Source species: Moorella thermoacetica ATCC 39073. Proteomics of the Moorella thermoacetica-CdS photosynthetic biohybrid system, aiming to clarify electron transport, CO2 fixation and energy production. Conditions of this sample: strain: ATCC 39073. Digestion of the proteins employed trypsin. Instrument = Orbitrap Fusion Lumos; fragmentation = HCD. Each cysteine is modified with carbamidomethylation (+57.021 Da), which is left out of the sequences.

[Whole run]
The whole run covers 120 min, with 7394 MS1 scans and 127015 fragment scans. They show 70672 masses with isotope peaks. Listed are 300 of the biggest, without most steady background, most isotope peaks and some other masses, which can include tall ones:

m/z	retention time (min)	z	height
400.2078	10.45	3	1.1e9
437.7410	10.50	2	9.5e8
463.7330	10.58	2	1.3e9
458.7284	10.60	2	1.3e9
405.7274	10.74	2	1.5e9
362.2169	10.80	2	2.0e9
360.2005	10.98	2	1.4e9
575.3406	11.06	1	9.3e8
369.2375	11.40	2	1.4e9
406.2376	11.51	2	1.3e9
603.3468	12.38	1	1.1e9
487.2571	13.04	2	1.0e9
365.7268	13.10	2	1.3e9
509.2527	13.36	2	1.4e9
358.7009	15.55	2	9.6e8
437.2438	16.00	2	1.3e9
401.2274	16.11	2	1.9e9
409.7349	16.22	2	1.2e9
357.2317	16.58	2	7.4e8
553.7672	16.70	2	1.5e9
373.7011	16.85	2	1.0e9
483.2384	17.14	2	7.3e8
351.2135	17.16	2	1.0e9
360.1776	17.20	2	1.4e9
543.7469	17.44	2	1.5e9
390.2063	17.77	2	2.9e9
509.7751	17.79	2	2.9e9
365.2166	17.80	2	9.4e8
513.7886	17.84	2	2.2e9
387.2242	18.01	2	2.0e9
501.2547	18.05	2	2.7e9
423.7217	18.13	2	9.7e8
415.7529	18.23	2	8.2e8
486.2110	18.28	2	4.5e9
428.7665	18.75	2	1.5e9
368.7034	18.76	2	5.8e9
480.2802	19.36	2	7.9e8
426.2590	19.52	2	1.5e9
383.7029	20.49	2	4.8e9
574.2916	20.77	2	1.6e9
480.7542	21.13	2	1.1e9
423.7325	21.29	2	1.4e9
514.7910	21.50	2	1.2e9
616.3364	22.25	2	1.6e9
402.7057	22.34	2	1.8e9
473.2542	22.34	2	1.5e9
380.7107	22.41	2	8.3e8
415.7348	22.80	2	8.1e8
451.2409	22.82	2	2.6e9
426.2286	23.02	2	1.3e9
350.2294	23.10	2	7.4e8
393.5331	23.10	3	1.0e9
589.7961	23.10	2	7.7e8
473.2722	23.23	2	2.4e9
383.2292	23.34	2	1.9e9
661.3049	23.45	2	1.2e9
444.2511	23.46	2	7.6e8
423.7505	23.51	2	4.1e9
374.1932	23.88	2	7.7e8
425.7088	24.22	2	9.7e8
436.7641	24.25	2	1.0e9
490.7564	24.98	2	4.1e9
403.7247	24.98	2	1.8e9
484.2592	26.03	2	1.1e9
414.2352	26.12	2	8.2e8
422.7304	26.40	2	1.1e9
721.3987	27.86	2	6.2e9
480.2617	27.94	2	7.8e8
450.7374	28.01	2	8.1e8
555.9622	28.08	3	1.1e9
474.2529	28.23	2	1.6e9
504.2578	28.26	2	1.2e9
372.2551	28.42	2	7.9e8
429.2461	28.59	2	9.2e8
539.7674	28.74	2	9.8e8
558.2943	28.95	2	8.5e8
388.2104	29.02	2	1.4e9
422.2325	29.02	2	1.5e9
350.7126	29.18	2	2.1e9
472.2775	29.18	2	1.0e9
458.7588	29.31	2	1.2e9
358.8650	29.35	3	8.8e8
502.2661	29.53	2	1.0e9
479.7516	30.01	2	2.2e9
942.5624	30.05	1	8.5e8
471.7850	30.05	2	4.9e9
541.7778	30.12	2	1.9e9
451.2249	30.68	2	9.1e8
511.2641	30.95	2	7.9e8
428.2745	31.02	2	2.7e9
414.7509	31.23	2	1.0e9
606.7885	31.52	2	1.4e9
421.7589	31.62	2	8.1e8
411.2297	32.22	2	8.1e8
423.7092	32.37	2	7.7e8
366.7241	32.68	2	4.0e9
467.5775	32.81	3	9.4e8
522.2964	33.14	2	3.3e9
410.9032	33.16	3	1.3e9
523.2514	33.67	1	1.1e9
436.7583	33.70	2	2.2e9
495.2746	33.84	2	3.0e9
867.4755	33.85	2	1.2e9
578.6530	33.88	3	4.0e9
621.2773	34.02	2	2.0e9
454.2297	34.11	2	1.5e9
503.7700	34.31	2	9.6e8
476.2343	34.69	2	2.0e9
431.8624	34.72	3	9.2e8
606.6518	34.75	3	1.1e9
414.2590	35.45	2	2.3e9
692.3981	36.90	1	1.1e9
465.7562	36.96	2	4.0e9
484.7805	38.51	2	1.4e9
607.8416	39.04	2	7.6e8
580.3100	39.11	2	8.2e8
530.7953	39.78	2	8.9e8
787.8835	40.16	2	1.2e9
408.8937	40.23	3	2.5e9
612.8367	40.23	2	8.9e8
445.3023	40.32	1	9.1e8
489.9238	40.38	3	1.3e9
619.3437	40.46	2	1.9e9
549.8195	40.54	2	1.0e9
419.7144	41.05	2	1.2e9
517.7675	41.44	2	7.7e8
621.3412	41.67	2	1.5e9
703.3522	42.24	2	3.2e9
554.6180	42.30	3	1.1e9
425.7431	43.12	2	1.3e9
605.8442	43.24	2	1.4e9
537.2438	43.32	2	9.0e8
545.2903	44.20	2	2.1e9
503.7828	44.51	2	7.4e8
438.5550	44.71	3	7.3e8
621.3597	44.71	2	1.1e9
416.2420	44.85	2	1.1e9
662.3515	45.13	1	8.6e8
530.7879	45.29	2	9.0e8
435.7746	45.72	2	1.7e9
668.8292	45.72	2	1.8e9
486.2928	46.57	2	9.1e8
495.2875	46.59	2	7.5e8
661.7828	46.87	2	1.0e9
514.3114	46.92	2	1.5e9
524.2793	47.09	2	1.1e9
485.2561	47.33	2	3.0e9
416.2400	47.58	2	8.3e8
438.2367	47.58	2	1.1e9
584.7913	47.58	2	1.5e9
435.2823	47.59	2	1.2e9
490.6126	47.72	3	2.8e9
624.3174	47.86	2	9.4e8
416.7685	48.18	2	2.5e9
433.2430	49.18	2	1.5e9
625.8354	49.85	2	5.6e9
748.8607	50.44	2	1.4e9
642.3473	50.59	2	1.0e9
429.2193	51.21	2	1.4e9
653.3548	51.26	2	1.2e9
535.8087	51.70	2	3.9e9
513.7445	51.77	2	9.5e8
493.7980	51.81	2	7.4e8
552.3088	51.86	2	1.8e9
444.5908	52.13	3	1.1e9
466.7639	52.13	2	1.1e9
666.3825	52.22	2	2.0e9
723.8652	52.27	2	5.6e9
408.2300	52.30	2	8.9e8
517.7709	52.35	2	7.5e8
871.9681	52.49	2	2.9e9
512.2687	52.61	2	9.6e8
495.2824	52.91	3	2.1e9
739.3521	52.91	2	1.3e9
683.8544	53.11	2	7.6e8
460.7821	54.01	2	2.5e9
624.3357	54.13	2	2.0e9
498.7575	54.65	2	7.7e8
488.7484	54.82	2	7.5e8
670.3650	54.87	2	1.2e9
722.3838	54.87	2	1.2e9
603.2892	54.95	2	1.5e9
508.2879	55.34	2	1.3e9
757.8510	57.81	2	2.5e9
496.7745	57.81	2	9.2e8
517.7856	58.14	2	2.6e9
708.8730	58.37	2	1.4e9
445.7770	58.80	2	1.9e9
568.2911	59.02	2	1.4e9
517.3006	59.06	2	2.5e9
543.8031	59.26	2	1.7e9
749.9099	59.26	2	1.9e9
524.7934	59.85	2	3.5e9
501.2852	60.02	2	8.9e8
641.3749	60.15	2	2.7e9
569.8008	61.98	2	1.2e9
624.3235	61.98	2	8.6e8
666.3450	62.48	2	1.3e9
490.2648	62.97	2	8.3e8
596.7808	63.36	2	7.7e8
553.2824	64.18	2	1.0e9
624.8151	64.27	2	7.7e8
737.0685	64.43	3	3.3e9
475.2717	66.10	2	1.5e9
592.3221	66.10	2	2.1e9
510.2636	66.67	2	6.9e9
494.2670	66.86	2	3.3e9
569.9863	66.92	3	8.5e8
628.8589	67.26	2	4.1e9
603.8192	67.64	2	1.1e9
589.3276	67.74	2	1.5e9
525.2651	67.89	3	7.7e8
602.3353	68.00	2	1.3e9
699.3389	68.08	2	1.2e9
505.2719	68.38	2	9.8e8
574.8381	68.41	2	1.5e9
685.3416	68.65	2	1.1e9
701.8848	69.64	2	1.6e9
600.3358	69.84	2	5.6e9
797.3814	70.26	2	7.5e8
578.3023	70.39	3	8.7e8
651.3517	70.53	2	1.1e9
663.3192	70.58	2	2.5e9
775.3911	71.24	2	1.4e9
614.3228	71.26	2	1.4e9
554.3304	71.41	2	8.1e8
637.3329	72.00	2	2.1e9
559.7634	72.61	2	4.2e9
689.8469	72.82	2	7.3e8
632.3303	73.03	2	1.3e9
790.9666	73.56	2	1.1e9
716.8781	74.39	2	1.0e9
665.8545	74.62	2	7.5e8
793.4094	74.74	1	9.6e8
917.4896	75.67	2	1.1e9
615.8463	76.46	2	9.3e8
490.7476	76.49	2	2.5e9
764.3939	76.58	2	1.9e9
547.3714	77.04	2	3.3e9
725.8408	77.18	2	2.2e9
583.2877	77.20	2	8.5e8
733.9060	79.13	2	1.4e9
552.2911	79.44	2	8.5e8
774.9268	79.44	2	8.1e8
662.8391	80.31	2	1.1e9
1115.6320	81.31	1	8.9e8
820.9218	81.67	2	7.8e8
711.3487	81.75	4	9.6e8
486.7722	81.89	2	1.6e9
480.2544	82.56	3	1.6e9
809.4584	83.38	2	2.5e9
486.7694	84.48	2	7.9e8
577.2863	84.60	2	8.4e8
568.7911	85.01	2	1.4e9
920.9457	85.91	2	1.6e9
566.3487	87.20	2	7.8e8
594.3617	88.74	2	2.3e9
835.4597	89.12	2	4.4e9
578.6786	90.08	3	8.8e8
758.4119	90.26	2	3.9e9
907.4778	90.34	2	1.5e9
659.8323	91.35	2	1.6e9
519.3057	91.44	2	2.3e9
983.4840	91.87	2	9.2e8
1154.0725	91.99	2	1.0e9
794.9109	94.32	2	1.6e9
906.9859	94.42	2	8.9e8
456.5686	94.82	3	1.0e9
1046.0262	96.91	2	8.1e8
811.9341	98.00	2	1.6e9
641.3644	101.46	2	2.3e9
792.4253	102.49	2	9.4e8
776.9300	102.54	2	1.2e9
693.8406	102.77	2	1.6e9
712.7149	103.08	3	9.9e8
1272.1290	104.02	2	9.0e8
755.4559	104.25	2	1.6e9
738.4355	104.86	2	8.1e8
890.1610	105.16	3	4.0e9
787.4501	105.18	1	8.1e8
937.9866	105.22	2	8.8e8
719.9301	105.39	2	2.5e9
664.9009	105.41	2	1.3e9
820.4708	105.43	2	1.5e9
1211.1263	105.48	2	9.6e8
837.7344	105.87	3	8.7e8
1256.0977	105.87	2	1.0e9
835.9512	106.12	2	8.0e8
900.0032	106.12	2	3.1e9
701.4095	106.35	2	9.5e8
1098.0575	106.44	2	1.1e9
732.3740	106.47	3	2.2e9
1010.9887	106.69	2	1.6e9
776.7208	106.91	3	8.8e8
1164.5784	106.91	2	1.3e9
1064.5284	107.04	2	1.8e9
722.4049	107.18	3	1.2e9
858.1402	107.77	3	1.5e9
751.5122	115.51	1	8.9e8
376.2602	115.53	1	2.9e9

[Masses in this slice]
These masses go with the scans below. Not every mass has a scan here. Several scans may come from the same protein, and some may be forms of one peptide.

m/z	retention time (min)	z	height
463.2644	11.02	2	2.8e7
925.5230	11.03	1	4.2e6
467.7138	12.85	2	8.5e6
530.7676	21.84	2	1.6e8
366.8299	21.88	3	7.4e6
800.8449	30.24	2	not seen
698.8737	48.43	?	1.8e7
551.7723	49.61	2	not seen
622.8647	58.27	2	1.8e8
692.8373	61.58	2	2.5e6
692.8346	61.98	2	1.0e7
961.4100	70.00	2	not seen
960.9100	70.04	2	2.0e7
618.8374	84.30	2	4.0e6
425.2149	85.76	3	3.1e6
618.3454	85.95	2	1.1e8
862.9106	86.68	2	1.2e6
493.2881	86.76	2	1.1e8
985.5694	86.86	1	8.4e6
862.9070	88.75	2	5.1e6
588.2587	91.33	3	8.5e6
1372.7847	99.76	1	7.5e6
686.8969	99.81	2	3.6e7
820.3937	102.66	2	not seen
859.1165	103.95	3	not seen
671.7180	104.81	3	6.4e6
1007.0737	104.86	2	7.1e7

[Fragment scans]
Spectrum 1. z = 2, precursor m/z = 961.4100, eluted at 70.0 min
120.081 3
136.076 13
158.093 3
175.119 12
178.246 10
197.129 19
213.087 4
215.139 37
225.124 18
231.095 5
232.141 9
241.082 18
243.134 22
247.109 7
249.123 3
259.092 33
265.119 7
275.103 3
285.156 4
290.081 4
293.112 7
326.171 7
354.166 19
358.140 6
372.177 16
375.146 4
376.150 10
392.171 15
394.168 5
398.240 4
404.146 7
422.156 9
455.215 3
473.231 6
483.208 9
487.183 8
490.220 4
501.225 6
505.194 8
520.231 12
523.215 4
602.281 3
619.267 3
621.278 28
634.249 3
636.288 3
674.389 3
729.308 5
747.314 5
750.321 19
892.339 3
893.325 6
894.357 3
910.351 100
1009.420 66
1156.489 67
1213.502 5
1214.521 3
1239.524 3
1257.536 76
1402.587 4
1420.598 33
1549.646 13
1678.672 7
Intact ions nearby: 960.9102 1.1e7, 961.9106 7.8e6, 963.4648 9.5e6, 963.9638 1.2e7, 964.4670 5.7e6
Ranked matches:
- ELEEYTFVCETQCGR via the M+1 peak (99%)
Ion assignments:
120.08	imm F
136.08	imm Y
158.09	y1-17
175.12	y1
213.09	int ET-18
215.14	a2
225.12	b2-18
231.10	int ET
232.14	y2
241.08	int EE-18
243.13	b2
247.11	int YT-18
249.12	int TF
259.09	int EE
265.12	int YT
275.10	int EY-18
290.08	int CE
293.11	int EY
354.17	b3-18
372.18	b3
375.15	y3-17
392.17	y3
404.15	int EEY-18
422.16	int EEY
483.21	b4-18
520.23	y4
621.28	y5
747.31	b6-18
750.32	y6
892.34	y7-18
893.33	y7-17
910.35	y7
1009.42	y8
1156.49	y9
1239.52	y10-18
1257.54	y10
1402.59	y11-18
1420.60	y11
1549.65	y12
1678.67	y13

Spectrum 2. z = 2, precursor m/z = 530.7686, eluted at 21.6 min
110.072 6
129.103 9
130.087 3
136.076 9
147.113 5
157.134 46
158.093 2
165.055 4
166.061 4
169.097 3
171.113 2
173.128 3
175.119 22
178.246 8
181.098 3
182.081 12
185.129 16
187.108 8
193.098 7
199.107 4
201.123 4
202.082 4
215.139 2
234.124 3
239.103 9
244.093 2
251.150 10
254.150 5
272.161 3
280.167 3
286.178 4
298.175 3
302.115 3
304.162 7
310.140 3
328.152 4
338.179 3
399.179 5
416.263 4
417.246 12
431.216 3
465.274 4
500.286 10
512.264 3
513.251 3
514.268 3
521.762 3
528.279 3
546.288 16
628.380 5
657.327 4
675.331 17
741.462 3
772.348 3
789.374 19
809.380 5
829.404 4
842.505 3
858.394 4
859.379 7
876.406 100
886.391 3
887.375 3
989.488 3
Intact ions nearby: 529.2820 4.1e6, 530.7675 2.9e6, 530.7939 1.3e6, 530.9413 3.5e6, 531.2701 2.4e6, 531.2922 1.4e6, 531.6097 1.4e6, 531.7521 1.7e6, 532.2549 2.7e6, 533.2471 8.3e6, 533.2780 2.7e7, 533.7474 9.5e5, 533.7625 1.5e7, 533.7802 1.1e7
Ranked matches:
- ALSNEEIER (99%)
Ion assignments:
157.13	a2
158.09	y1-17
173.13	int LS-28
175.12	y1
185.13	b2
201.12	int LS
202.08	int SN
244.09	int NE
254.15	b3-18
272.16	b3
304.16	y2
417.25	y3
521.76	precursor-18(2+)
528.28	y4-18
546.29	y4
657.33	y5-18
675.33	y5
772.35	y6-17
789.37	y6
858.39	y7-18
859.38	y7-17
876.41	y7
989.49	y8

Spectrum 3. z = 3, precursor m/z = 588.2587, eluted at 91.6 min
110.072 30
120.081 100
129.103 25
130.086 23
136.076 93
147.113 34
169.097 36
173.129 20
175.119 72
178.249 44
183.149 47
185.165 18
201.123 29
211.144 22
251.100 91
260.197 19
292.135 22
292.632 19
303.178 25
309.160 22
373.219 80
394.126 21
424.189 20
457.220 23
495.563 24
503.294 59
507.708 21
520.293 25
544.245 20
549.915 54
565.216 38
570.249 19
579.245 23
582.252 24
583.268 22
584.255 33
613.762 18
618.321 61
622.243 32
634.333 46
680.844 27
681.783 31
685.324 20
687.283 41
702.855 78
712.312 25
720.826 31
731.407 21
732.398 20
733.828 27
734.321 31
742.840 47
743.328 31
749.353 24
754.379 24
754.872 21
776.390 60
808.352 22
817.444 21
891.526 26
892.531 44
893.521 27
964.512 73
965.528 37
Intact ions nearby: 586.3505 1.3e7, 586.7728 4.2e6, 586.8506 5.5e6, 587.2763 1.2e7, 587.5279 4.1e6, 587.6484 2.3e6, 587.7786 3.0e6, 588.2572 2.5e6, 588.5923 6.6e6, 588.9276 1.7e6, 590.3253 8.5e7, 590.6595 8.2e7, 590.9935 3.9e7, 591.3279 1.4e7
Ranked matches:
- DYDVIVDGVDNFPTR with a calcium ion in place of two protons (+37.947 Da) (unlocalised) (90%)
Ion assignments:
120.08	imm F
136.08	imm Y
175.12	y1
251.10	a2
309.16	y5-17(2+)
373.22	y3
394.13	b3
457.22	y12(3+)
495.56	y13(3+)
520.29	y4
549.92	y14(3+)
570.25	y10-18(2+)
579.25	y10(2+)
582.25	precursor-18(3+)
634.33	y5
685.32	y12(2+)
733.83	y13-18(2+)
734.32	y13-17(2+)
742.84	y13(2+)
749.35	y6

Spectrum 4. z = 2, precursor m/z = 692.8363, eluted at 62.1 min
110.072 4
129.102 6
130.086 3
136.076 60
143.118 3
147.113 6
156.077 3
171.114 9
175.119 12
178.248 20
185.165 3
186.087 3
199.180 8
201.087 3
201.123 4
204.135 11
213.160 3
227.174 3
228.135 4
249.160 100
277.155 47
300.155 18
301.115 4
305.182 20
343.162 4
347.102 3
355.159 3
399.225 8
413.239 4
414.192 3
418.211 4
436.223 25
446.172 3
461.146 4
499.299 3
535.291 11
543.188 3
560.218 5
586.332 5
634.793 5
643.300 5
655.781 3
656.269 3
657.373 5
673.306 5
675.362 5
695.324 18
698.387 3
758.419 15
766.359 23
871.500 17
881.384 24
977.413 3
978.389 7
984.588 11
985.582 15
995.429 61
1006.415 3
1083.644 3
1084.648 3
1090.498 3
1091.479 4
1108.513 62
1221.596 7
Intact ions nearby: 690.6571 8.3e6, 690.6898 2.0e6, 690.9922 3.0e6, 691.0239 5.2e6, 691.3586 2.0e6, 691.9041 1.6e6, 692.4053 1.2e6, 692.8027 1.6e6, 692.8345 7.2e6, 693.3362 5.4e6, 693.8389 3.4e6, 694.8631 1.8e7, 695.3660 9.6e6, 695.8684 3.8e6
Ranked matches:
- YLLNDACVMTGK (99%)
Ion assignments:
129.10	y1-18
130.09	y1-17
136.08	imm Y
147.11	y1
199.18	int LL-28
204.14	y2
227.17	int LL
228.14	int LN
249.16	a2
277.16	b2
301.12	int NDA
305.18	y3
343.16	int LND
347.10	int DAC
418.21	y4-18
436.22	y4
446.17	int DACV
461.15	int NDAC
535.29	y5
695.32	y6
766.36	y7
881.38	y8
977.41	y9-18
995.43	y9
1090.50	y10-18
1091.48	y10-17
1108.51	y10
1221.60	y11
Further peaks fit a co-eluting peptide: VAEVIITASGGPLR (2+), giving b2 171.11, y1 175.12, b3 300.16, b4 399.23, y5 499.30, y6 586.33, y7 657.37, y8 758.42, y9 871.50, y10 984.59

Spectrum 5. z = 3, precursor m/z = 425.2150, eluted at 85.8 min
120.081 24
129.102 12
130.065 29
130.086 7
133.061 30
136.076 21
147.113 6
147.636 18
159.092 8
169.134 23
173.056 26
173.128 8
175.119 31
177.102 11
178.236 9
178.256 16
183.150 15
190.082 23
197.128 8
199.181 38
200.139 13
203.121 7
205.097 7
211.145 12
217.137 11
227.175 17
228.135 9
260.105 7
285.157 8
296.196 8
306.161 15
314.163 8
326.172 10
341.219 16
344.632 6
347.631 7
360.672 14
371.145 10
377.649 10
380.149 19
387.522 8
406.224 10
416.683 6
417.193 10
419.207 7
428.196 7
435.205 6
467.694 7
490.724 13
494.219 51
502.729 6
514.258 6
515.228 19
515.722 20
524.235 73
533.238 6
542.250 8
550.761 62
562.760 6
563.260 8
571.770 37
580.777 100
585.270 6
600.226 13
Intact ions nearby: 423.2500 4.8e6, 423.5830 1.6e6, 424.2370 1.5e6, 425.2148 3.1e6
Ranked matches:
- LLIYNALEMR plus a calcium ion in place of two protons (+37.947 Da), site not determined (90%)
Ion assignments:
136.08	imm Y
175.12	y1
199.18	a2
227.18	b2
306.16	y2
377.65	y6-17(2+)
387.52	y9(3+)
419.21	precursor-18(3+)
467.69	y7(2+)
515.23	y8-18(2+)
515.72	y8-17(2+)
524.24	y8(2+)
571.77	y9-18(2+)
580.78	y9(2+)

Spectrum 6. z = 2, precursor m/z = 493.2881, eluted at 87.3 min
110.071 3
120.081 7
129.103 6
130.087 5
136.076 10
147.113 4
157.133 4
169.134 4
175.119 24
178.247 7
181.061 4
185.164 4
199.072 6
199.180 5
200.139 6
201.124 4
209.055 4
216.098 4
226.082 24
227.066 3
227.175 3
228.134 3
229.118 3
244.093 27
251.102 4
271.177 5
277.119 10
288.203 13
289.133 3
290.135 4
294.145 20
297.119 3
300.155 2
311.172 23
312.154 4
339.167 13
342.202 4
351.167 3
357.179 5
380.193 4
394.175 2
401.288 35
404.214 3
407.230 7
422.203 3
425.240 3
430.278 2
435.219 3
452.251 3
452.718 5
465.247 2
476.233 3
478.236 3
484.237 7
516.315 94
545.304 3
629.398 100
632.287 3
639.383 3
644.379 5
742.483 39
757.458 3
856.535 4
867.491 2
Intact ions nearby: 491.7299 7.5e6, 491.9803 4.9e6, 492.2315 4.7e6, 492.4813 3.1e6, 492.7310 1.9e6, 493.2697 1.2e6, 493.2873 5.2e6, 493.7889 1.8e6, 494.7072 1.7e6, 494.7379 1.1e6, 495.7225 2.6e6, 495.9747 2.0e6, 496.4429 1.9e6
Ranked matches:
- ENILDIIR (99%)
Ion assignments:
175.12	y1
199.18	int IL-28
200.14	int NI-28
201.12	int LD-28
216.10	a2
226.08	b2-18
227.07	b2-17
227.18	int IL
228.13	int NI
229.12	int LD
244.09	b2
271.18	y2-17
288.20	y2
339.17	b3-18
342.20	int ILD
357.18	b3
401.29	y3
452.25	b4-18
516.32	y4
629.40	y5
742.48	y6

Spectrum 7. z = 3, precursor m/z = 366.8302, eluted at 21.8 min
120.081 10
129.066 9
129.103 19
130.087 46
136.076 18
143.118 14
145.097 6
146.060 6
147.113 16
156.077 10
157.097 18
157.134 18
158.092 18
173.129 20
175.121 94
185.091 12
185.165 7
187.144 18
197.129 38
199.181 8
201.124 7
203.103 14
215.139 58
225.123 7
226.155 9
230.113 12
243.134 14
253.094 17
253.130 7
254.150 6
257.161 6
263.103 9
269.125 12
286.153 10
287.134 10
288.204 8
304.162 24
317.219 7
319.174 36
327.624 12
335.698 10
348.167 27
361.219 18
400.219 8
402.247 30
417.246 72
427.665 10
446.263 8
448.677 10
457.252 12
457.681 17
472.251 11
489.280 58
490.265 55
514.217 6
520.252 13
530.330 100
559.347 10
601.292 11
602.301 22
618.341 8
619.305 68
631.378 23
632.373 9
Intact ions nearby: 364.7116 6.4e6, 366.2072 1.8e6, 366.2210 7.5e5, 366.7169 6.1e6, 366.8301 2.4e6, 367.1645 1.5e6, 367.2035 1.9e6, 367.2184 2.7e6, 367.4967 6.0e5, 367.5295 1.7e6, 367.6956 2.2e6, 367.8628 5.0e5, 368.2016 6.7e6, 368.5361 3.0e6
Relative to scan 2, the neutral mass is about 37.95 Da heavier. Shared peaks include that scan's y1, y2 and y3.
Ranked matches:
- ALSNEEIER plus a calcium ion in place of two protons (+37.947 Da), site not determined (90%)
Ion assignments:
157.13	a2
158.09	y1-17
175.12	y1
254.15	b3-18
286.15	y2-18
287.13	y2-17
304.16	y2
400.22	y3-17
417.25	y3
448.68	y7-18(2+)
457.68	y7(2+)

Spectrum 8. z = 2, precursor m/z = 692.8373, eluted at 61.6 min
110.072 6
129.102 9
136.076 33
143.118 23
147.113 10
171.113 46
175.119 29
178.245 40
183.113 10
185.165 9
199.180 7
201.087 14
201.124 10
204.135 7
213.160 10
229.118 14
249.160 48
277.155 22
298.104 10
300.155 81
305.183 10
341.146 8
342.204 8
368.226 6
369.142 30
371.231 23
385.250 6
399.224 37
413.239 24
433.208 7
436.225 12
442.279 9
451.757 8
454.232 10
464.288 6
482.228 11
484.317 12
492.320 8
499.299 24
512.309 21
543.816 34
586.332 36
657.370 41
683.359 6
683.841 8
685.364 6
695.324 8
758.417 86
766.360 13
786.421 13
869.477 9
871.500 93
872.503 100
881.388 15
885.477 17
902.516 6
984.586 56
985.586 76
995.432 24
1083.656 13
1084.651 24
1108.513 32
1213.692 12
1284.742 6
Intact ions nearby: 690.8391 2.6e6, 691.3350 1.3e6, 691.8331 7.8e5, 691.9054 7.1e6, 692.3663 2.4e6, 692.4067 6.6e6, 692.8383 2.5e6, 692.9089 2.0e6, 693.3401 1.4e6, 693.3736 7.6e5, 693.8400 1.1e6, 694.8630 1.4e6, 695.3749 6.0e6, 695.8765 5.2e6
Same precursor as scan 4 and at about the same time. Recurring here: scan 4's y2, y3, y4, y6, y7, y8, y9 and y10.
Ranked matches:
- YLLNDACVMTGK (99%)
Ion assignments:
129.10	y1-18
136.08	imm Y
147.11	y1
204.14	y2
249.16	a2
277.16	b2
305.18	y3
436.23	y4
695.32	y6
766.36	y7
881.39	y8
995.43	y9
1108.51	y10
Further peaks fit a co-eluting peptide: VAEVIITASGGPLR (2+), giving b2 171.11, y1 175.12, b3 300.16, b4 399.22, y4 442.28, y5 499.30, b5 512.31, y6 586.33, y7 657.37, y8 758.42, y9 871.50, y10 984.59, y11 1083.66

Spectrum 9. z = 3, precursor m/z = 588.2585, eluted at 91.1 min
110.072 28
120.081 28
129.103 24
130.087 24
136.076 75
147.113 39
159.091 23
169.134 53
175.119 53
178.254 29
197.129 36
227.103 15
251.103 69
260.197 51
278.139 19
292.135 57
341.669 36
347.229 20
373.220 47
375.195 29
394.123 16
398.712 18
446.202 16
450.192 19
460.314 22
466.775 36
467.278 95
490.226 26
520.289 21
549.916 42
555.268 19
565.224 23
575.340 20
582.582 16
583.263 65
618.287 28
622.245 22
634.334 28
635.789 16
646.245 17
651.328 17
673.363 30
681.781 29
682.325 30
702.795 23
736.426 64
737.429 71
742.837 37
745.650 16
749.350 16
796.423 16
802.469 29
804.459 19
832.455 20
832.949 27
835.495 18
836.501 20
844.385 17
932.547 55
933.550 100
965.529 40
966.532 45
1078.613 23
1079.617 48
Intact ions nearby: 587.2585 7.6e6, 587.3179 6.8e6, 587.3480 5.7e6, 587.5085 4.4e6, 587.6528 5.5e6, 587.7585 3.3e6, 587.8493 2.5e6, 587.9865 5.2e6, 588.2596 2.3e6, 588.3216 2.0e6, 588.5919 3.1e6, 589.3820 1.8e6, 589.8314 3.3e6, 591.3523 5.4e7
Same precursor as scan 3. Recurring here: scan 3's b3, y1, y3, y4, y5, y6, y13(2+) and y14(3+).
Ranked matches:
- DYDVIVDGVDNFPTR, carrying a calcium ion in place of two protons (+37.947 Da) at an undetermined site (75%)
- none of these (25%)
Ion assignments:
120.08	imm F
136.08	imm Y
175.12	y1
251.10	a2
373.22	y3
394.12	b3
520.29	y4
549.92	y14(3+)
582.58	precursor-17(3+)
634.33	y5
635.79	y11(2+)
742.84	y13(2+)
749.35	y6

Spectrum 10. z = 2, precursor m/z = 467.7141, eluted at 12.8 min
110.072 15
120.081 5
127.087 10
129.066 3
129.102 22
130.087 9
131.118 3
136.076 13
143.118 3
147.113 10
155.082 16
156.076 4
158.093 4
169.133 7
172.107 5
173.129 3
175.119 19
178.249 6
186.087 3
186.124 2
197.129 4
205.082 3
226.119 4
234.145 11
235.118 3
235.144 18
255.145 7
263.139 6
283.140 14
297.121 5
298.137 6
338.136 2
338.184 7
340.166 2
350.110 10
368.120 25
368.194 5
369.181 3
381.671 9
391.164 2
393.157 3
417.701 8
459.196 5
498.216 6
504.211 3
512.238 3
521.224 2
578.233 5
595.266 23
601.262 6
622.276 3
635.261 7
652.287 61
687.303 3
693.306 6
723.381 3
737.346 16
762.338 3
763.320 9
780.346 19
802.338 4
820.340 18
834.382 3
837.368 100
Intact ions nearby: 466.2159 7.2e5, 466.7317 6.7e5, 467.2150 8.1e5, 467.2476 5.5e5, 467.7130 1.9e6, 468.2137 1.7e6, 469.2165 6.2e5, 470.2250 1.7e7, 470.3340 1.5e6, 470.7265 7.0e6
Ranked matches:
- PGQGPCYR (99%)
Ion assignments:
127.09	a2
136.08	imm Y
155.08	b2
158.09	y1-17
175.12	y1
186.09	int GQ
255.15	a3
283.14	b3
298.14	y4(2+)
338.18	y2
340.17	b4
498.22	y3
595.27	y4
635.26	y5-17
652.29	y5
763.32	y6-17
780.35	y6
820.34	y7-17
837.37	y7

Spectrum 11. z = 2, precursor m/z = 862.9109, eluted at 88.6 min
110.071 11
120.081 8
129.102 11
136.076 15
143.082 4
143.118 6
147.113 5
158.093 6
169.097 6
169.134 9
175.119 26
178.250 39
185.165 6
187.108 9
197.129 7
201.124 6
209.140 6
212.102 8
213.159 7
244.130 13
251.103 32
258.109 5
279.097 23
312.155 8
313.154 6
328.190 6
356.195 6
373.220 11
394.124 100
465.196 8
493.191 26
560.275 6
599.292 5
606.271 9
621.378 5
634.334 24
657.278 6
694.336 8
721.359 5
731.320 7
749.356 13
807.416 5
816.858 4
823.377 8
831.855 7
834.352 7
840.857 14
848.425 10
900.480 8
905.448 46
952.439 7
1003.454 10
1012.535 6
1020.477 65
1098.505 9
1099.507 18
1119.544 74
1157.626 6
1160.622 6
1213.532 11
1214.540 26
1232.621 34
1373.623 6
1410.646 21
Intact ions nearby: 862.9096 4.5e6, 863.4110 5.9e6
Relative to scan 3, this peptide measures about 37.95 Da lighter. Shared peaks include scan 3's b3, y1, y3, y5 and y6. Shifted by that mass, divided by the ion's charge: scan 3's y10(2+) to 560.28.
Ranked matches:
- DYDVIVDGVDNFPTR (99%)
Ion assignments:
120.08	imm F
136.08	imm Y
158.09	y1-17
175.12	y1
185.17	int VI-28
213.16	int VI
251.10	a2
279.10	b2
356.20	y3-17
373.22	y3
394.12	b3
465.20	a4
493.19	b4
560.28	y10(2+)
606.27	b5
634.33	y5
749.36	y6
848.43	y7
905.45	y8
1003.45	y9-17
1020.48	y9
1119.54	y10
1232.62	y11

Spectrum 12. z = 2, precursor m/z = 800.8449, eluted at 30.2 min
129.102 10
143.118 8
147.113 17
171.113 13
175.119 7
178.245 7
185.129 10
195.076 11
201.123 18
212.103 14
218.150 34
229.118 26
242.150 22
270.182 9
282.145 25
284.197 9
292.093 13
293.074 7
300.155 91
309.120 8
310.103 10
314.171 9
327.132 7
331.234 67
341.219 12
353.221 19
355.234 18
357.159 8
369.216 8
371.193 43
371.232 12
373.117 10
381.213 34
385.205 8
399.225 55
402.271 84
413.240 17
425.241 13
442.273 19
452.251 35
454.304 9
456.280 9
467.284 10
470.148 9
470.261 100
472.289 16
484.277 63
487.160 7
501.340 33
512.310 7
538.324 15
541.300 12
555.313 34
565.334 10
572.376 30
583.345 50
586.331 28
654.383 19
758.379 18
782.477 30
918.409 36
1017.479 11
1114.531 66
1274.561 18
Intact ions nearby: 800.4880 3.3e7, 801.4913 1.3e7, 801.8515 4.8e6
Ranked matches:
- NPDCPVCGDNPSIR (99%)
Ion assignments:
175.12	y1
195.08	b2-17
212.10	b2
309.12	b3-18
310.10	b3-17
327.13	b3
472.29	y4
487.16	b4
586.33	y5
758.38	y7
918.41	y8
1017.48	y9
1114.53	y10
1274.56	y11

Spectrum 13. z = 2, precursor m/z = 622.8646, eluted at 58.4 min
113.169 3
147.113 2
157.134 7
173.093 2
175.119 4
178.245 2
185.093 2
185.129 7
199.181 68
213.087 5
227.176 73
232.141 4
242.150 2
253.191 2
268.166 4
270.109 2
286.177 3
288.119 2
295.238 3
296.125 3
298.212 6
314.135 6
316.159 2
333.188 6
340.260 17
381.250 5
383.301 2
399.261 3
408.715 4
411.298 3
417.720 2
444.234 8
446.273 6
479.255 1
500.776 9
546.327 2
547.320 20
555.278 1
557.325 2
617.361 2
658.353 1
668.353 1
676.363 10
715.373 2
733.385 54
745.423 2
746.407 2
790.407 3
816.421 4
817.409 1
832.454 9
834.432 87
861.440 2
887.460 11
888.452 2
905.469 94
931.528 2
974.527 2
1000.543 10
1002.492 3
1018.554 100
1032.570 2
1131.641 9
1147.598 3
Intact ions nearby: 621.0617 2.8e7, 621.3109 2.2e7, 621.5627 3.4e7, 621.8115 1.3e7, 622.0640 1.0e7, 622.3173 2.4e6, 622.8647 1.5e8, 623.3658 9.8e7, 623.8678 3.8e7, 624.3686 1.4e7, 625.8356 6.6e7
Ranked matches:
- ILLATGETLTGR (99%)
Ion assignments:
157.13	int LA-28
173.09	int AT
175.12	y1
185.13	int LA
199.18	a2
227.18	b2
232.14	y2
268.17	int LAT-18
270.11	int TGE-18
286.18	int LAT
288.12	int TGE
298.21	int LLA
316.16	y3-17
333.19	y3
340.26	b3
383.30	a4
399.26	int LLAT
408.72	y8-18(2+)
411.30	b4
417.72	y8(2+)
444.23	y9-18(2+)
446.27	y4
500.78	y10-18(2+)
547.32	y5
658.35	y6-18
676.36	y6
715.37	y7-18
733.39	y7
816.42	y8-18
817.41	y8-17
834.43	y8
887.46	y9-18
905.47	y9
1000.54	y10-18
1018.55	y10
1131.64	y11

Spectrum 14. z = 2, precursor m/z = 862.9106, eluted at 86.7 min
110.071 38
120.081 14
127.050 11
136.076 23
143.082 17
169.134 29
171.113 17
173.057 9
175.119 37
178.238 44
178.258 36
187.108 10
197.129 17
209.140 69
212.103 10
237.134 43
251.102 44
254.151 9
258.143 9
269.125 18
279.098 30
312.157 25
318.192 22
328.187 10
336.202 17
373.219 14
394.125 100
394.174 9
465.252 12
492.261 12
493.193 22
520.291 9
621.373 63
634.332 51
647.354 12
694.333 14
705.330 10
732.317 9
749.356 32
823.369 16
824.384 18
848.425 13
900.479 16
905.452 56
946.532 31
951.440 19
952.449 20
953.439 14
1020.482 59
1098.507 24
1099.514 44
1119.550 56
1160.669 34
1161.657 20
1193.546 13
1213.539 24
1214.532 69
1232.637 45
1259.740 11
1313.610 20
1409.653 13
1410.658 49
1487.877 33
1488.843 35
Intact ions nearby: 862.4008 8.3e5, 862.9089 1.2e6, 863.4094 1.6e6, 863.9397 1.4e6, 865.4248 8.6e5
Same precursor as scan 11, but 2 min earlier. The peaks in common include scan 11's y3, y5, y6, y7, y8, y9, y10 and y11.
Ranked matches:
- DYDVIVDGVDNFPTR (99%)
Ion assignments:
120.08	imm F
136.08	imm Y
175.12	y1
251.10	a2
279.10	b2
328.19	int DVI
373.22	y3
394.13	b3
493.19	b4
520.29	y4
634.33	y5
732.32	y6-17
749.36	y6
848.43	y7
905.45	y8
1020.48	y9
1119.55	y10
1232.64	y11
Further peaks fit a co-eluting peptide: AAGNPVDFQEMASVMR (2+), giving b2 143.08, y4 492.26, y8 951.44, y9 1098.51, y10 1213.54, y12 1409.65

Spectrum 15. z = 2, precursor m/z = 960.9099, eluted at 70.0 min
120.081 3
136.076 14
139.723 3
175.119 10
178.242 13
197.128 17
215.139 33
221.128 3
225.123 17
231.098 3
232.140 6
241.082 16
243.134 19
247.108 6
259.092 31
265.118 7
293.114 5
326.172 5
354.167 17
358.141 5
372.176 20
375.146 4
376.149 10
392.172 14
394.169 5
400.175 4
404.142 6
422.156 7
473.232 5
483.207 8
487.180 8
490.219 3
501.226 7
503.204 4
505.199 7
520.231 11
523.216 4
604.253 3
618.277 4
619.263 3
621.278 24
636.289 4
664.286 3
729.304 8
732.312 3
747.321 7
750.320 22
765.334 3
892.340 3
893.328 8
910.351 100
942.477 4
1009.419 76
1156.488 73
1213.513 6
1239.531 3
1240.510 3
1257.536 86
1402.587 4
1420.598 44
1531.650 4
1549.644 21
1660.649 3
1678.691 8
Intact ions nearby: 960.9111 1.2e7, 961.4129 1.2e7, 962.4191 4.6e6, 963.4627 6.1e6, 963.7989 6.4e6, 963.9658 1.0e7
Ranked matches:
- ELEEYTFVCETQCGR (99%)
Ion assignments:
120.08	imm F
136.08	imm Y
175.12	y1
215.14	a2
225.12	b2-18
231.10	int ET
232.14	y2
241.08	int EE-18
243.13	b2
247.11	int YT-18
259.09	int EE
265.12	int YT
293.11	int EY
354.17	b3-18
372.18	b3
375.15	y3-17
392.17	y3
404.14	int EEY-18
422.16	int EEY
483.21	b4-18
503.20	y4-17
520.23	y4
604.25	y5-17
621.28	y5
636.29	a5
664.29	b5
732.31	y6-18
747.32	b6-18
750.32	y6
765.33	b6
892.34	y7-18
893.33	y7-17
910.35	y7
1009.42	y8
1156.49	y9
1239.53	y10-18
1240.51	y10-17
1257.54	y10
1402.59	y11-18
1420.60	y11
1549.64	y12
1678.69	y13

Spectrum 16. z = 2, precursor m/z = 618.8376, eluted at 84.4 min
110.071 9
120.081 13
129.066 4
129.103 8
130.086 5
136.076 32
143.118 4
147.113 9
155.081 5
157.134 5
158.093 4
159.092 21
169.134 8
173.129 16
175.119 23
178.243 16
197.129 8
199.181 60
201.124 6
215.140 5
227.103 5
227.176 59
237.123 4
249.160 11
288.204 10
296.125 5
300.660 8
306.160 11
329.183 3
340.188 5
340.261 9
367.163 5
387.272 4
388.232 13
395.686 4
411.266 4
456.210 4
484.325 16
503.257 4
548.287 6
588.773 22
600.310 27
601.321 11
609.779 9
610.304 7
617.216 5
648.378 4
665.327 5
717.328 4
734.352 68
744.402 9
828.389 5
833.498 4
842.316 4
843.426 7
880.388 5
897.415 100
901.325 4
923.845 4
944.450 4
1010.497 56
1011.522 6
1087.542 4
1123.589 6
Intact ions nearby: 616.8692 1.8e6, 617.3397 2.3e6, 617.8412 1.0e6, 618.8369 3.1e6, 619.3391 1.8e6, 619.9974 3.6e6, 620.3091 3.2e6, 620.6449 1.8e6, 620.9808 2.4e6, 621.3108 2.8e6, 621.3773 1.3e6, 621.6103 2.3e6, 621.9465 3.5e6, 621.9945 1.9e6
Relative to scan 5, the neutral mass is about 36.96 Da lighter. Shared peaks include that scan's b2, y1 and y2.
Ranked matches:
- LLIYN[Deamidated]ALEMR (90%)
Ion assignments:
136.08	imm Y
158.09	y1-17
175.12	y1
199.18	a2
227.18	b2
306.16	y2
340.26	b3
548.29	y4
601.32	b5-17
717.33	y6-17
734.35	y6
880.39	y7-17
897.42	y7
1010.50	y8
1123.59	y9

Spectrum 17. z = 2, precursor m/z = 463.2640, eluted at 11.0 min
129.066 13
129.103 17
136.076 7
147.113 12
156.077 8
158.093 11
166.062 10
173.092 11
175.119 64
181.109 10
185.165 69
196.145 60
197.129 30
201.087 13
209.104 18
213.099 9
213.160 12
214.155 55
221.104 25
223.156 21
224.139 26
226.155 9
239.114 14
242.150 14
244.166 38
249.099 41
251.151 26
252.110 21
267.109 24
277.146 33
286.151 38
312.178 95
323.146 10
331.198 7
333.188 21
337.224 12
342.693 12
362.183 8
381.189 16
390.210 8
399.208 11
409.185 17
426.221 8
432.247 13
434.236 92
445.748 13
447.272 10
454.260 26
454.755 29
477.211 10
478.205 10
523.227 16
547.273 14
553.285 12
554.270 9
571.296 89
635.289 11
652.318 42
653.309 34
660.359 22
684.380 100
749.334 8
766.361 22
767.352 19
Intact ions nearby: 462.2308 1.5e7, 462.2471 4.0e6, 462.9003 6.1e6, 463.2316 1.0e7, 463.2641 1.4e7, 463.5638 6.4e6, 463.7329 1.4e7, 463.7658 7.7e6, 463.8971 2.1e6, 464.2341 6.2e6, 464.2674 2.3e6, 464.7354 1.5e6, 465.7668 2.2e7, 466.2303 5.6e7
Ranked matches:
- QILHTTGR (99%)
Ion assignments:
158.09	y1-17
175.12	y1
214.16	a2
221.10	int HT-18
223.16	int LH-28
224.14	b2-18
239.11	int HT
242.15	b2
251.15	int LH
277.15	y5-18(2+)
286.15	y5(2+)
333.19	y3
337.22	b3-18
342.69	y6(2+)
434.24	y4
454.26	precursor-18(2+)
454.76	precursor-17(2+)
553.29	y5-18
554.27	y5-17
571.30	y5
684.38	y6
Further peaks fit a co-eluting peptide: EHIDTSPK (2+), giving y1 147.11, y2 244.17, b2 267.11, y3 331.20, y4 432.25, y5 547.27, y6 660.36

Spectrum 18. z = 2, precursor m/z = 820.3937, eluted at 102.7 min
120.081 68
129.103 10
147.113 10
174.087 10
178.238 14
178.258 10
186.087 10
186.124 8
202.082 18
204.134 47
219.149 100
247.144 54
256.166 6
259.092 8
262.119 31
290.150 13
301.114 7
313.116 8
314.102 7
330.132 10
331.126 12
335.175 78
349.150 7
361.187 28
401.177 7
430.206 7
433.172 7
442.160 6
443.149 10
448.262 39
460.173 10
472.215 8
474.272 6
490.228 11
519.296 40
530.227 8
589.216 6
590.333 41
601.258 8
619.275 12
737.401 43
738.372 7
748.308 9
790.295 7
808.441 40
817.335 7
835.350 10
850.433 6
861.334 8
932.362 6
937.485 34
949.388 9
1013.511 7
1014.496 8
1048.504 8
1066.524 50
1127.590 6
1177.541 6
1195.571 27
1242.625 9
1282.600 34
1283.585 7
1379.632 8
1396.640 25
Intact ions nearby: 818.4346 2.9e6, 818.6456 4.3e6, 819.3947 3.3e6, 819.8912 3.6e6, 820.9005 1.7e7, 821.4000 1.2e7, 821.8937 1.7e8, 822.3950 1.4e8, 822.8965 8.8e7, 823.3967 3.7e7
Ranked matches:
- [Acetyl]-MALSNEEIERYSR (90%)
Ion assignments:
817.34	b7
1177.54	y9-18
1195.57	y9
1282.60	y10

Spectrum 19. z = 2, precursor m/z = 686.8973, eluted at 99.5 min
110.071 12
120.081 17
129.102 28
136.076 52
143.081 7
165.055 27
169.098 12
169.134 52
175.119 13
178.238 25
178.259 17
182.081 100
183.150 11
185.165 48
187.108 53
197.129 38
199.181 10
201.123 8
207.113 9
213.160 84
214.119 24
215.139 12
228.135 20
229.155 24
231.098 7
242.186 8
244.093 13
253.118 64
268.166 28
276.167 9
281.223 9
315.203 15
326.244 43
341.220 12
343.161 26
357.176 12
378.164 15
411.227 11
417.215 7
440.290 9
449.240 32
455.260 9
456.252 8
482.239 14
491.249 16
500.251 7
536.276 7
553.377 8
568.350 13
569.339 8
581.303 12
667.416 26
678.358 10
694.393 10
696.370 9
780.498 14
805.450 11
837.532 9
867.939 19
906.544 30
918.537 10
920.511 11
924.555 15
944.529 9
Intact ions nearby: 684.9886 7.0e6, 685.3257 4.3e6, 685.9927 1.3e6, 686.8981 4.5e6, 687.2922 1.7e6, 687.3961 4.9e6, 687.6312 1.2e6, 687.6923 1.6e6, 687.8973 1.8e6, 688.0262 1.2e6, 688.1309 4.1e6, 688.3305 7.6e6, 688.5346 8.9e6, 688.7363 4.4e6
Ranked matches:
- VLIVGAGGLGSPVAY (99%)
Ion assignments:
136.08	imm Y
169.13	int PV-28
182.08	y1
185.17	a2
197.13	int PV
213.16	b2
228.14	int VGA
253.12	y2
268.17	int PVA
326.24	b3
341.22	int IVGA
449.24	y4
536.28	y5
553.38	b6
667.42	b8
780.50	b9
837.53	b10
906.54	b11-18
924.56	b11

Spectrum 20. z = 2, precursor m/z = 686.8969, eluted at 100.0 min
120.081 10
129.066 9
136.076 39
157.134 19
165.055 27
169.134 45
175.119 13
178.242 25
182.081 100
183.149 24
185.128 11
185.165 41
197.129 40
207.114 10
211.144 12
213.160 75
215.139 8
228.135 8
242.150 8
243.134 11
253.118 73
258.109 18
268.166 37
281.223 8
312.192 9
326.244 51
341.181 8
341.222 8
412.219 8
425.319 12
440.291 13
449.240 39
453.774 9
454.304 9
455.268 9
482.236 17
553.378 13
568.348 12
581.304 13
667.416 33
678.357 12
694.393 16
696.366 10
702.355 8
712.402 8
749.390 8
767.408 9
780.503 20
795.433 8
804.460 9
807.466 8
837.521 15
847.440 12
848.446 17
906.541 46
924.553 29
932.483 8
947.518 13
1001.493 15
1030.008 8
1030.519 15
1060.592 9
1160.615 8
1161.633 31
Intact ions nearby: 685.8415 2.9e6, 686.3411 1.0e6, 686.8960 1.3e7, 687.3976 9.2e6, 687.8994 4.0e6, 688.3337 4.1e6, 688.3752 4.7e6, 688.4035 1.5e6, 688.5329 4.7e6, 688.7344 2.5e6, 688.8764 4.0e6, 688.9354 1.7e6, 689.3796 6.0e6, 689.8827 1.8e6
Same precursor as scan 19. Recurring here: that scan's b3, b8, b9, b10, b11, y1, y2 and y4.
Ranked matches:
- VLIVGAGGLGSPVAY (99%)
Ion assignments:
129.07	int GA
136.08	imm Y
169.13	int PV-28
182.08	y1
185.17	a2
197.13	int PV
213.16	b2
228.14	int VGA
253.12	y2
268.17	int PVA
326.24	b3
341.18	int GSPV
341.22	int IVGA
449.24	y4
667.42	b8
780.50	b9
837.52	b10
906.54	b11-18
924.55	b11

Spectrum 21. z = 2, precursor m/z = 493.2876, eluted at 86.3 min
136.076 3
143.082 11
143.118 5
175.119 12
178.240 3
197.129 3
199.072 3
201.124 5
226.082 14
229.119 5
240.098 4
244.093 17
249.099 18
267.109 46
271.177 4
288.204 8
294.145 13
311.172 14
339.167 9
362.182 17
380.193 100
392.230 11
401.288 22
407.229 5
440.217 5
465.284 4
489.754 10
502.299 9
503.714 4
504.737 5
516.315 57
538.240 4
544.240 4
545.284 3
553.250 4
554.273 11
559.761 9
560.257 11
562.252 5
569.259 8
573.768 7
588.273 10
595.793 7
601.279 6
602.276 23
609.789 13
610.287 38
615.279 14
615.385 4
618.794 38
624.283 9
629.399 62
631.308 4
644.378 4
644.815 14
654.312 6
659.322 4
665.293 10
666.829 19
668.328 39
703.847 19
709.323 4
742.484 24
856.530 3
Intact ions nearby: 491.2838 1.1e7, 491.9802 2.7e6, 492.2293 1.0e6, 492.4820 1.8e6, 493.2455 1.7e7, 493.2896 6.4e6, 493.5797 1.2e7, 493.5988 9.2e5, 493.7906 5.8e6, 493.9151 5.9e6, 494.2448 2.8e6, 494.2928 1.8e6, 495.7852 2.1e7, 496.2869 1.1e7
The same precursor as scan 6. Shared peaks include that scan's b2, y1, y2, y3, y4, y5 and y6.
Ranked matches:
- ENILDIIR (99%)
Ion assignments:
175.12	y1
226.08	b2-18
244.09	b2
271.18	y2-17
288.20	y2
339.17	b3-18
401.29	y3
516.32	y4
629.40	y5
742.48	y6
856.53	y7

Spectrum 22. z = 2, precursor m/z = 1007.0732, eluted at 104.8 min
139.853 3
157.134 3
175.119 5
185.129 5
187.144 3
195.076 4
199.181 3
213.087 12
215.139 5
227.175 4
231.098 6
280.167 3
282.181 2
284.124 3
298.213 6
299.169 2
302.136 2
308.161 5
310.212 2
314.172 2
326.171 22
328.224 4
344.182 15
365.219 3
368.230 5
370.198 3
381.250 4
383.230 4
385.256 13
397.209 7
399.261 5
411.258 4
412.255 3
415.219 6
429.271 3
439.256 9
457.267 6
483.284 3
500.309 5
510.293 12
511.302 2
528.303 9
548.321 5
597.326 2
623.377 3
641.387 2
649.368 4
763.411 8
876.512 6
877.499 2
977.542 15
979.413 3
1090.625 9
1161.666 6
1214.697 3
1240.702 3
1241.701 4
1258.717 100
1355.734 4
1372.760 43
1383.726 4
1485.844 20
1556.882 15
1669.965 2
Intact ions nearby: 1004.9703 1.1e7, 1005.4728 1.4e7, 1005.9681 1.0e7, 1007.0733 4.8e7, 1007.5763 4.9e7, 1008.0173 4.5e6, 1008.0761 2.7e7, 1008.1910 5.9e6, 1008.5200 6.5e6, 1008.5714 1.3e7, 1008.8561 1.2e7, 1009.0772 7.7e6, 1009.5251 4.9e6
Ranked matches:
- ETLLALNPALTINTYPLR (99%)
Ion assignments:
157.13	int LA-28
175.12	y1
185.13	int LA
187.14	int TL-28
199.18	int LL-28
213.09	b2-18
215.14	int TL
227.18	int LL
231.10	b2
282.18	int PAL
298.21	int LLA
310.21	int TLL-18
326.17	b3-18
328.22	int TLL
344.18	b3
368.23	y3-17
383.23	int PALT
385.26	y3
399.26	int TLLA
412.26	int LALN
429.27	a4
439.26	b4-18
457.27	b4
500.31	a5
510.29	b5-18
528.30	b5
548.32	y4
623.38	b6-18
641.39	b6
649.37	y5
763.41	y6
977.54	y8
1090.63	y9
1161.67	y10
1240.70	y11-18
1241.70	y11-17
1258.72	y11
1355.73	y12-17
1372.76	y12
1485.84	y13
1556.88	y14
1669.97	y15

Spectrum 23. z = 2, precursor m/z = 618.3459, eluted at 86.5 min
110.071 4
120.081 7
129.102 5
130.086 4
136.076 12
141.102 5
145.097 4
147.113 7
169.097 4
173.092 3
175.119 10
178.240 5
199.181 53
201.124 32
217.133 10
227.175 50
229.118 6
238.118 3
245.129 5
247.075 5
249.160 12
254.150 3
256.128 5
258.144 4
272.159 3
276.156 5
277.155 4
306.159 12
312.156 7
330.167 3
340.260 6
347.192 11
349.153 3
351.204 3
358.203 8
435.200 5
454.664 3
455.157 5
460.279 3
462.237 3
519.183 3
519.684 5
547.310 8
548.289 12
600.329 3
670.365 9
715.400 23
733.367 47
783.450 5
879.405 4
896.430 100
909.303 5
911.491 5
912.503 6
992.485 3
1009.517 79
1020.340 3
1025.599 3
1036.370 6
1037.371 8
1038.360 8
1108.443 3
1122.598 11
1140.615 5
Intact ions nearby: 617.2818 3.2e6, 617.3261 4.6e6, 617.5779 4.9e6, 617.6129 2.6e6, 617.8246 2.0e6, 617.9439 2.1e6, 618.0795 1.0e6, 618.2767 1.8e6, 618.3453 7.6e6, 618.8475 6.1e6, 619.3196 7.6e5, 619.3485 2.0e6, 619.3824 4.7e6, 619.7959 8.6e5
Compared with scan 16, this peptide measures about 0.98 Da lighter. The peaks in common include scan 16's b2, b3, y1, y2 and y4. Shifted by that mass: scan 16's y6 to 733.37, y7 to 896.43, y8 to 1009.52, y9 to 1122.60.
Ranked matches:
- LLIYNALEMR (99%)
Ion assignments:
136.08	imm Y
175.12	y1
199.18	a2
227.18	b2
249.16	int IY-28
277.16	int IY
306.16	y2
340.26	b3
349.15	int YNA
435.20	y3
462.24	int IYNA
548.29	y4
733.37	y6
879.41	y7-17
896.43	y7
992.49	y8-17
1009.52	y8
1122.60	y9

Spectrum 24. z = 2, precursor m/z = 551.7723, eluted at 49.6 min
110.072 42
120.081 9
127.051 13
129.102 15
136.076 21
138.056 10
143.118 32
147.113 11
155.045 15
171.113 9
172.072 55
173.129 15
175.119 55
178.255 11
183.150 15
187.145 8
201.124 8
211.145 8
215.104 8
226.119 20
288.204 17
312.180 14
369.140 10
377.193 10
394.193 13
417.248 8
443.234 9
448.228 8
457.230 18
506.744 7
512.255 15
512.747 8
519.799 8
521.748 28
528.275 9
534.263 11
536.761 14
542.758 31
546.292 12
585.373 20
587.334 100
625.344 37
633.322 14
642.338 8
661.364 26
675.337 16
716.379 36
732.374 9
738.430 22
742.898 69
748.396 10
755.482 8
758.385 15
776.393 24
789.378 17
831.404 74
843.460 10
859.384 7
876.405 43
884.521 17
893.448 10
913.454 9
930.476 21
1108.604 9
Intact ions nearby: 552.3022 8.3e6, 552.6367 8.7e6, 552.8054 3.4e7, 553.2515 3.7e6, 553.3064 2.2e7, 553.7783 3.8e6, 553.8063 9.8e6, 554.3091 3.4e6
Relative to scan 2, this peptide measures about 42.01 Da heavier. Shared peaks include that scan's y1, y3, y4, y5, y6 and y7.
Ranked matches:
- [Acetyl]-ALSNEEIER (99%)
Ion assignments:
175.12	y1
417.25	y3
528.28	y4-18
546.29	y4
675.34	y5
789.38	y6
859.38	y7-17
876.41	y7

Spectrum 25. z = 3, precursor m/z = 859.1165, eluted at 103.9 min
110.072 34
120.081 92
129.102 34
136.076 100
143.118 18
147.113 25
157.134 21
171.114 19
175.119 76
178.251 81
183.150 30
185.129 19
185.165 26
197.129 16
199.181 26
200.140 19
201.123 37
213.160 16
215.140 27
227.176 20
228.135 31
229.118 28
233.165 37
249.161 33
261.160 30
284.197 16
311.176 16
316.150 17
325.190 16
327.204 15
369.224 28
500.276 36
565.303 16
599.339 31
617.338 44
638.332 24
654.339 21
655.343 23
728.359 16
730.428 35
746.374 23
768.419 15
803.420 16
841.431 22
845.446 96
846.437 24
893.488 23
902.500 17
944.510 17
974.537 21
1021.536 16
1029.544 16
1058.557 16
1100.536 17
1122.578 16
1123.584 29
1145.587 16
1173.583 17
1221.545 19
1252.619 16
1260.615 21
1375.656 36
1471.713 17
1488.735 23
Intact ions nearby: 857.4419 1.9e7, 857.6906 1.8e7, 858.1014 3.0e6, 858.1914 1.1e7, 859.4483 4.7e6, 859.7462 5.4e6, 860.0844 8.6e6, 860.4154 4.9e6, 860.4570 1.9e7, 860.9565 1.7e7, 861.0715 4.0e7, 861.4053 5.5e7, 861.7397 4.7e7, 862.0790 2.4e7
Ranked matches:
- YLAAAGVGTLGIIDSDNVDLSNLQR (90%)
Ion assignments:
136.08	imm Y
175.12	y1
228.14	int AGV
249.16	a2
284.20	int LGI
316.15	int IDS
327.20	int LAAA
617.34	y5
730.43	y6
845.45	y7
944.51	y8
974.54	b11
1058.56	y9
1173.58	y10
1260.62	y11
1375.66	y12
1471.71	y13-17
1488.74	y13

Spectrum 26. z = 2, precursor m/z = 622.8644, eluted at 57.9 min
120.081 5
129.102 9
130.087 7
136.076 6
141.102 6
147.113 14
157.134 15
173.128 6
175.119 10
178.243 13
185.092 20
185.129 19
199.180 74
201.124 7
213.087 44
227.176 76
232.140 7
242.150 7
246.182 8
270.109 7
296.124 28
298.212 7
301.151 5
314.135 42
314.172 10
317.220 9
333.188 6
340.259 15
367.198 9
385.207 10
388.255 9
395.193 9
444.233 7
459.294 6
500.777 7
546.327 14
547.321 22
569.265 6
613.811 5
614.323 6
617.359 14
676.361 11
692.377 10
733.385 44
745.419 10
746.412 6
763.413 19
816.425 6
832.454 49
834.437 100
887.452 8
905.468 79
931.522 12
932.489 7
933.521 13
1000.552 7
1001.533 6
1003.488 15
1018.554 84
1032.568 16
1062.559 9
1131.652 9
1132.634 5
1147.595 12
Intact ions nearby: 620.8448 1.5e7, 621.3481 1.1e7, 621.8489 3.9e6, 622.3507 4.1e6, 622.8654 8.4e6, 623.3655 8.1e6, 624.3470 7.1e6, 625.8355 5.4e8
Same precursor as scan 13 and at about the same time. Shared peaks include that scan's y2, y3, y5, y6, y7, y8, y9 and y10.
Ranked matches:
- ILLATGETLTGR (99%)
Ion assignments:
175.12	y1
199.18	a2
227.18	b2
232.14	y2
298.21	int LLA
333.19	y3
340.26	b3
367.20	y7(2+)
444.23	y9-18(2+)
500.78	y10-18(2+)
547.32	y5
676.36	y6
733.39	y7
816.43	y8-18
834.44	y8
887.45	y9-18
905.47	y9
1000.55	y10-18
1001.53	y10-17
1018.55	y10
Further peaks fit a co-eluting peptide: LAEVAAATMTLR (2+), giving b2 185.13, b3 314.17, y6 692.38, y7 763.41, y9 933.52, y10 1062.56

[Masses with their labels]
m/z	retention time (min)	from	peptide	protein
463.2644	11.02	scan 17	QILHTTGR	UBA/THIF-type NAD/FAD binding fold protein (Q2RH21)
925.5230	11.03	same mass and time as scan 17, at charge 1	QILHTTGR	UBA/THIF-type NAD/FAD binding fold protein (Q2RH21)
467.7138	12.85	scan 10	PGQGPCYR	UBA/THIF-type NAD/FAD binding fold protein (Q2RH21)
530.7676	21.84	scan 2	ALSNEEIER	UBA/THIF-type NAD/FAD binding fold protein (Q2RH21)
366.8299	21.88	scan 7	ALSNEEIER and a calcium ion in place of two protons (+37.947 Da), position not fixed by the fragments	UBA/THIF-type NAD/FAD binding fold protein (Q2RH21)
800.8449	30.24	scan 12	NPDCPVCGDNPSIR	UBA/THIF-type NAD/FAD binding fold protein (Q2RH21)
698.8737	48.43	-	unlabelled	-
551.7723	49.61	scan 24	[Acetyl]-ALSNEEIER	UBA/THIF-type NAD/FAD binding fold protein (Q2RH21)
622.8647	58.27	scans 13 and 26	ILLATGETLTGR	UBA/THIF-type NAD/FAD binding fold protein (Q2RH21)
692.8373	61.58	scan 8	YLLNDACVMTGK	UBA/THIF-type NAD/FAD binding fold protein (Q2RH21)
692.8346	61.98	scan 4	YLLNDACVMTGK	UBA/THIF-type NAD/FAD binding fold protein (Q2RH21)
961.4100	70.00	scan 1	ELEEYTFVCETQCGR via the M+1 peak	UBA/THIF-type NAD/FAD binding fold protein (Q2RH21)
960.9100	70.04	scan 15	ELEEYTFVCETQCGR	UBA/THIF-type NAD/FAD binding fold protein (Q2RH21)
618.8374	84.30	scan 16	LLIYN[Deamidated]ALEMR	UBA/THIF-type NAD/FAD binding fold protein (Q2RH21)
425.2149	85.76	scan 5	LLIYNALEMR + a calcium ion in place of two protons (+37.947 Da) (site open)	UBA/THIF-type NAD/FAD binding fold protein (Q2RH21)
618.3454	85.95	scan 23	LLIYNALEMR	UBA/THIF-type NAD/FAD binding fold protein (Q2RH21)
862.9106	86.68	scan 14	DYDVIVDGVDNFPTR	UBA/THIF-type NAD/FAD binding fold protein (Q2RH21)
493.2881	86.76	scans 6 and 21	ENILDIIR	UBA/THIF-type NAD/FAD binding fold protein (Q2RH21)
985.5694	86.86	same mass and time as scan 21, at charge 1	ENILDIIR	UBA/THIF-type NAD/FAD binding fold protein (Q2RH21)
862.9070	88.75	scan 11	DYDVIVDGVDNFPTR	UBA/THIF-type NAD/FAD binding fold protein (Q2RH21)
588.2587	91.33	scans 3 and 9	DYDVIVDGVDNFPTR, carrying a calcium ion in place of two protons (+37.947 Da) at an undetermined site	UBA/THIF-type NAD/FAD binding fold protein (Q2RH21)
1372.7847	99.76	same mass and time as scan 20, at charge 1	VLIVGAGGLGSPVAY	UBA/THIF-type NAD/FAD binding fold protein (Q2RH21)
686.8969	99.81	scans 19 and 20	VLIVGAGGLGSPVAY	UBA/THIF-type NAD/FAD binding fold protein (Q2RH21)
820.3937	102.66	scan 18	[Acetyl]-MALSNEEIERYSR	UBA/THIF-type NAD/FAD binding fold protein (Q2RH21)
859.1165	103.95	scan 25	YLAAAGVGTLGIIDSDNVDLSNLQR	UBA/THIF-type NAD/FAD binding fold protein (Q2RH21)
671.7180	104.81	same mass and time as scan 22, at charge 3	ETLLALNPALTINTYPLR	UBA/THIF-type NAD/FAD binding fold protein (Q2RH21)
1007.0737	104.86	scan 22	ETLLALNPALTINTYPLR	UBA/THIF-type NAD/FAD binding fold protein (Q2RH21)

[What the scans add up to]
- Scans 1, 2, 3, 4, 5, 6, 7, 8, 10, 11, 12, 13, 14, 15, 16, 17, 18, 19, 20, 21, 22, 23, 24, 25 and 26: 14 peptides of UBA/THIF-type NAD/FAD binding fold protein (Moth_1970, Q2RH21). These scans cover residues 1-13, 33-80, 91-108, 112-146, 165-172, 211-232 and 241-269 of its 269 residues. Scan 9 may belong here too.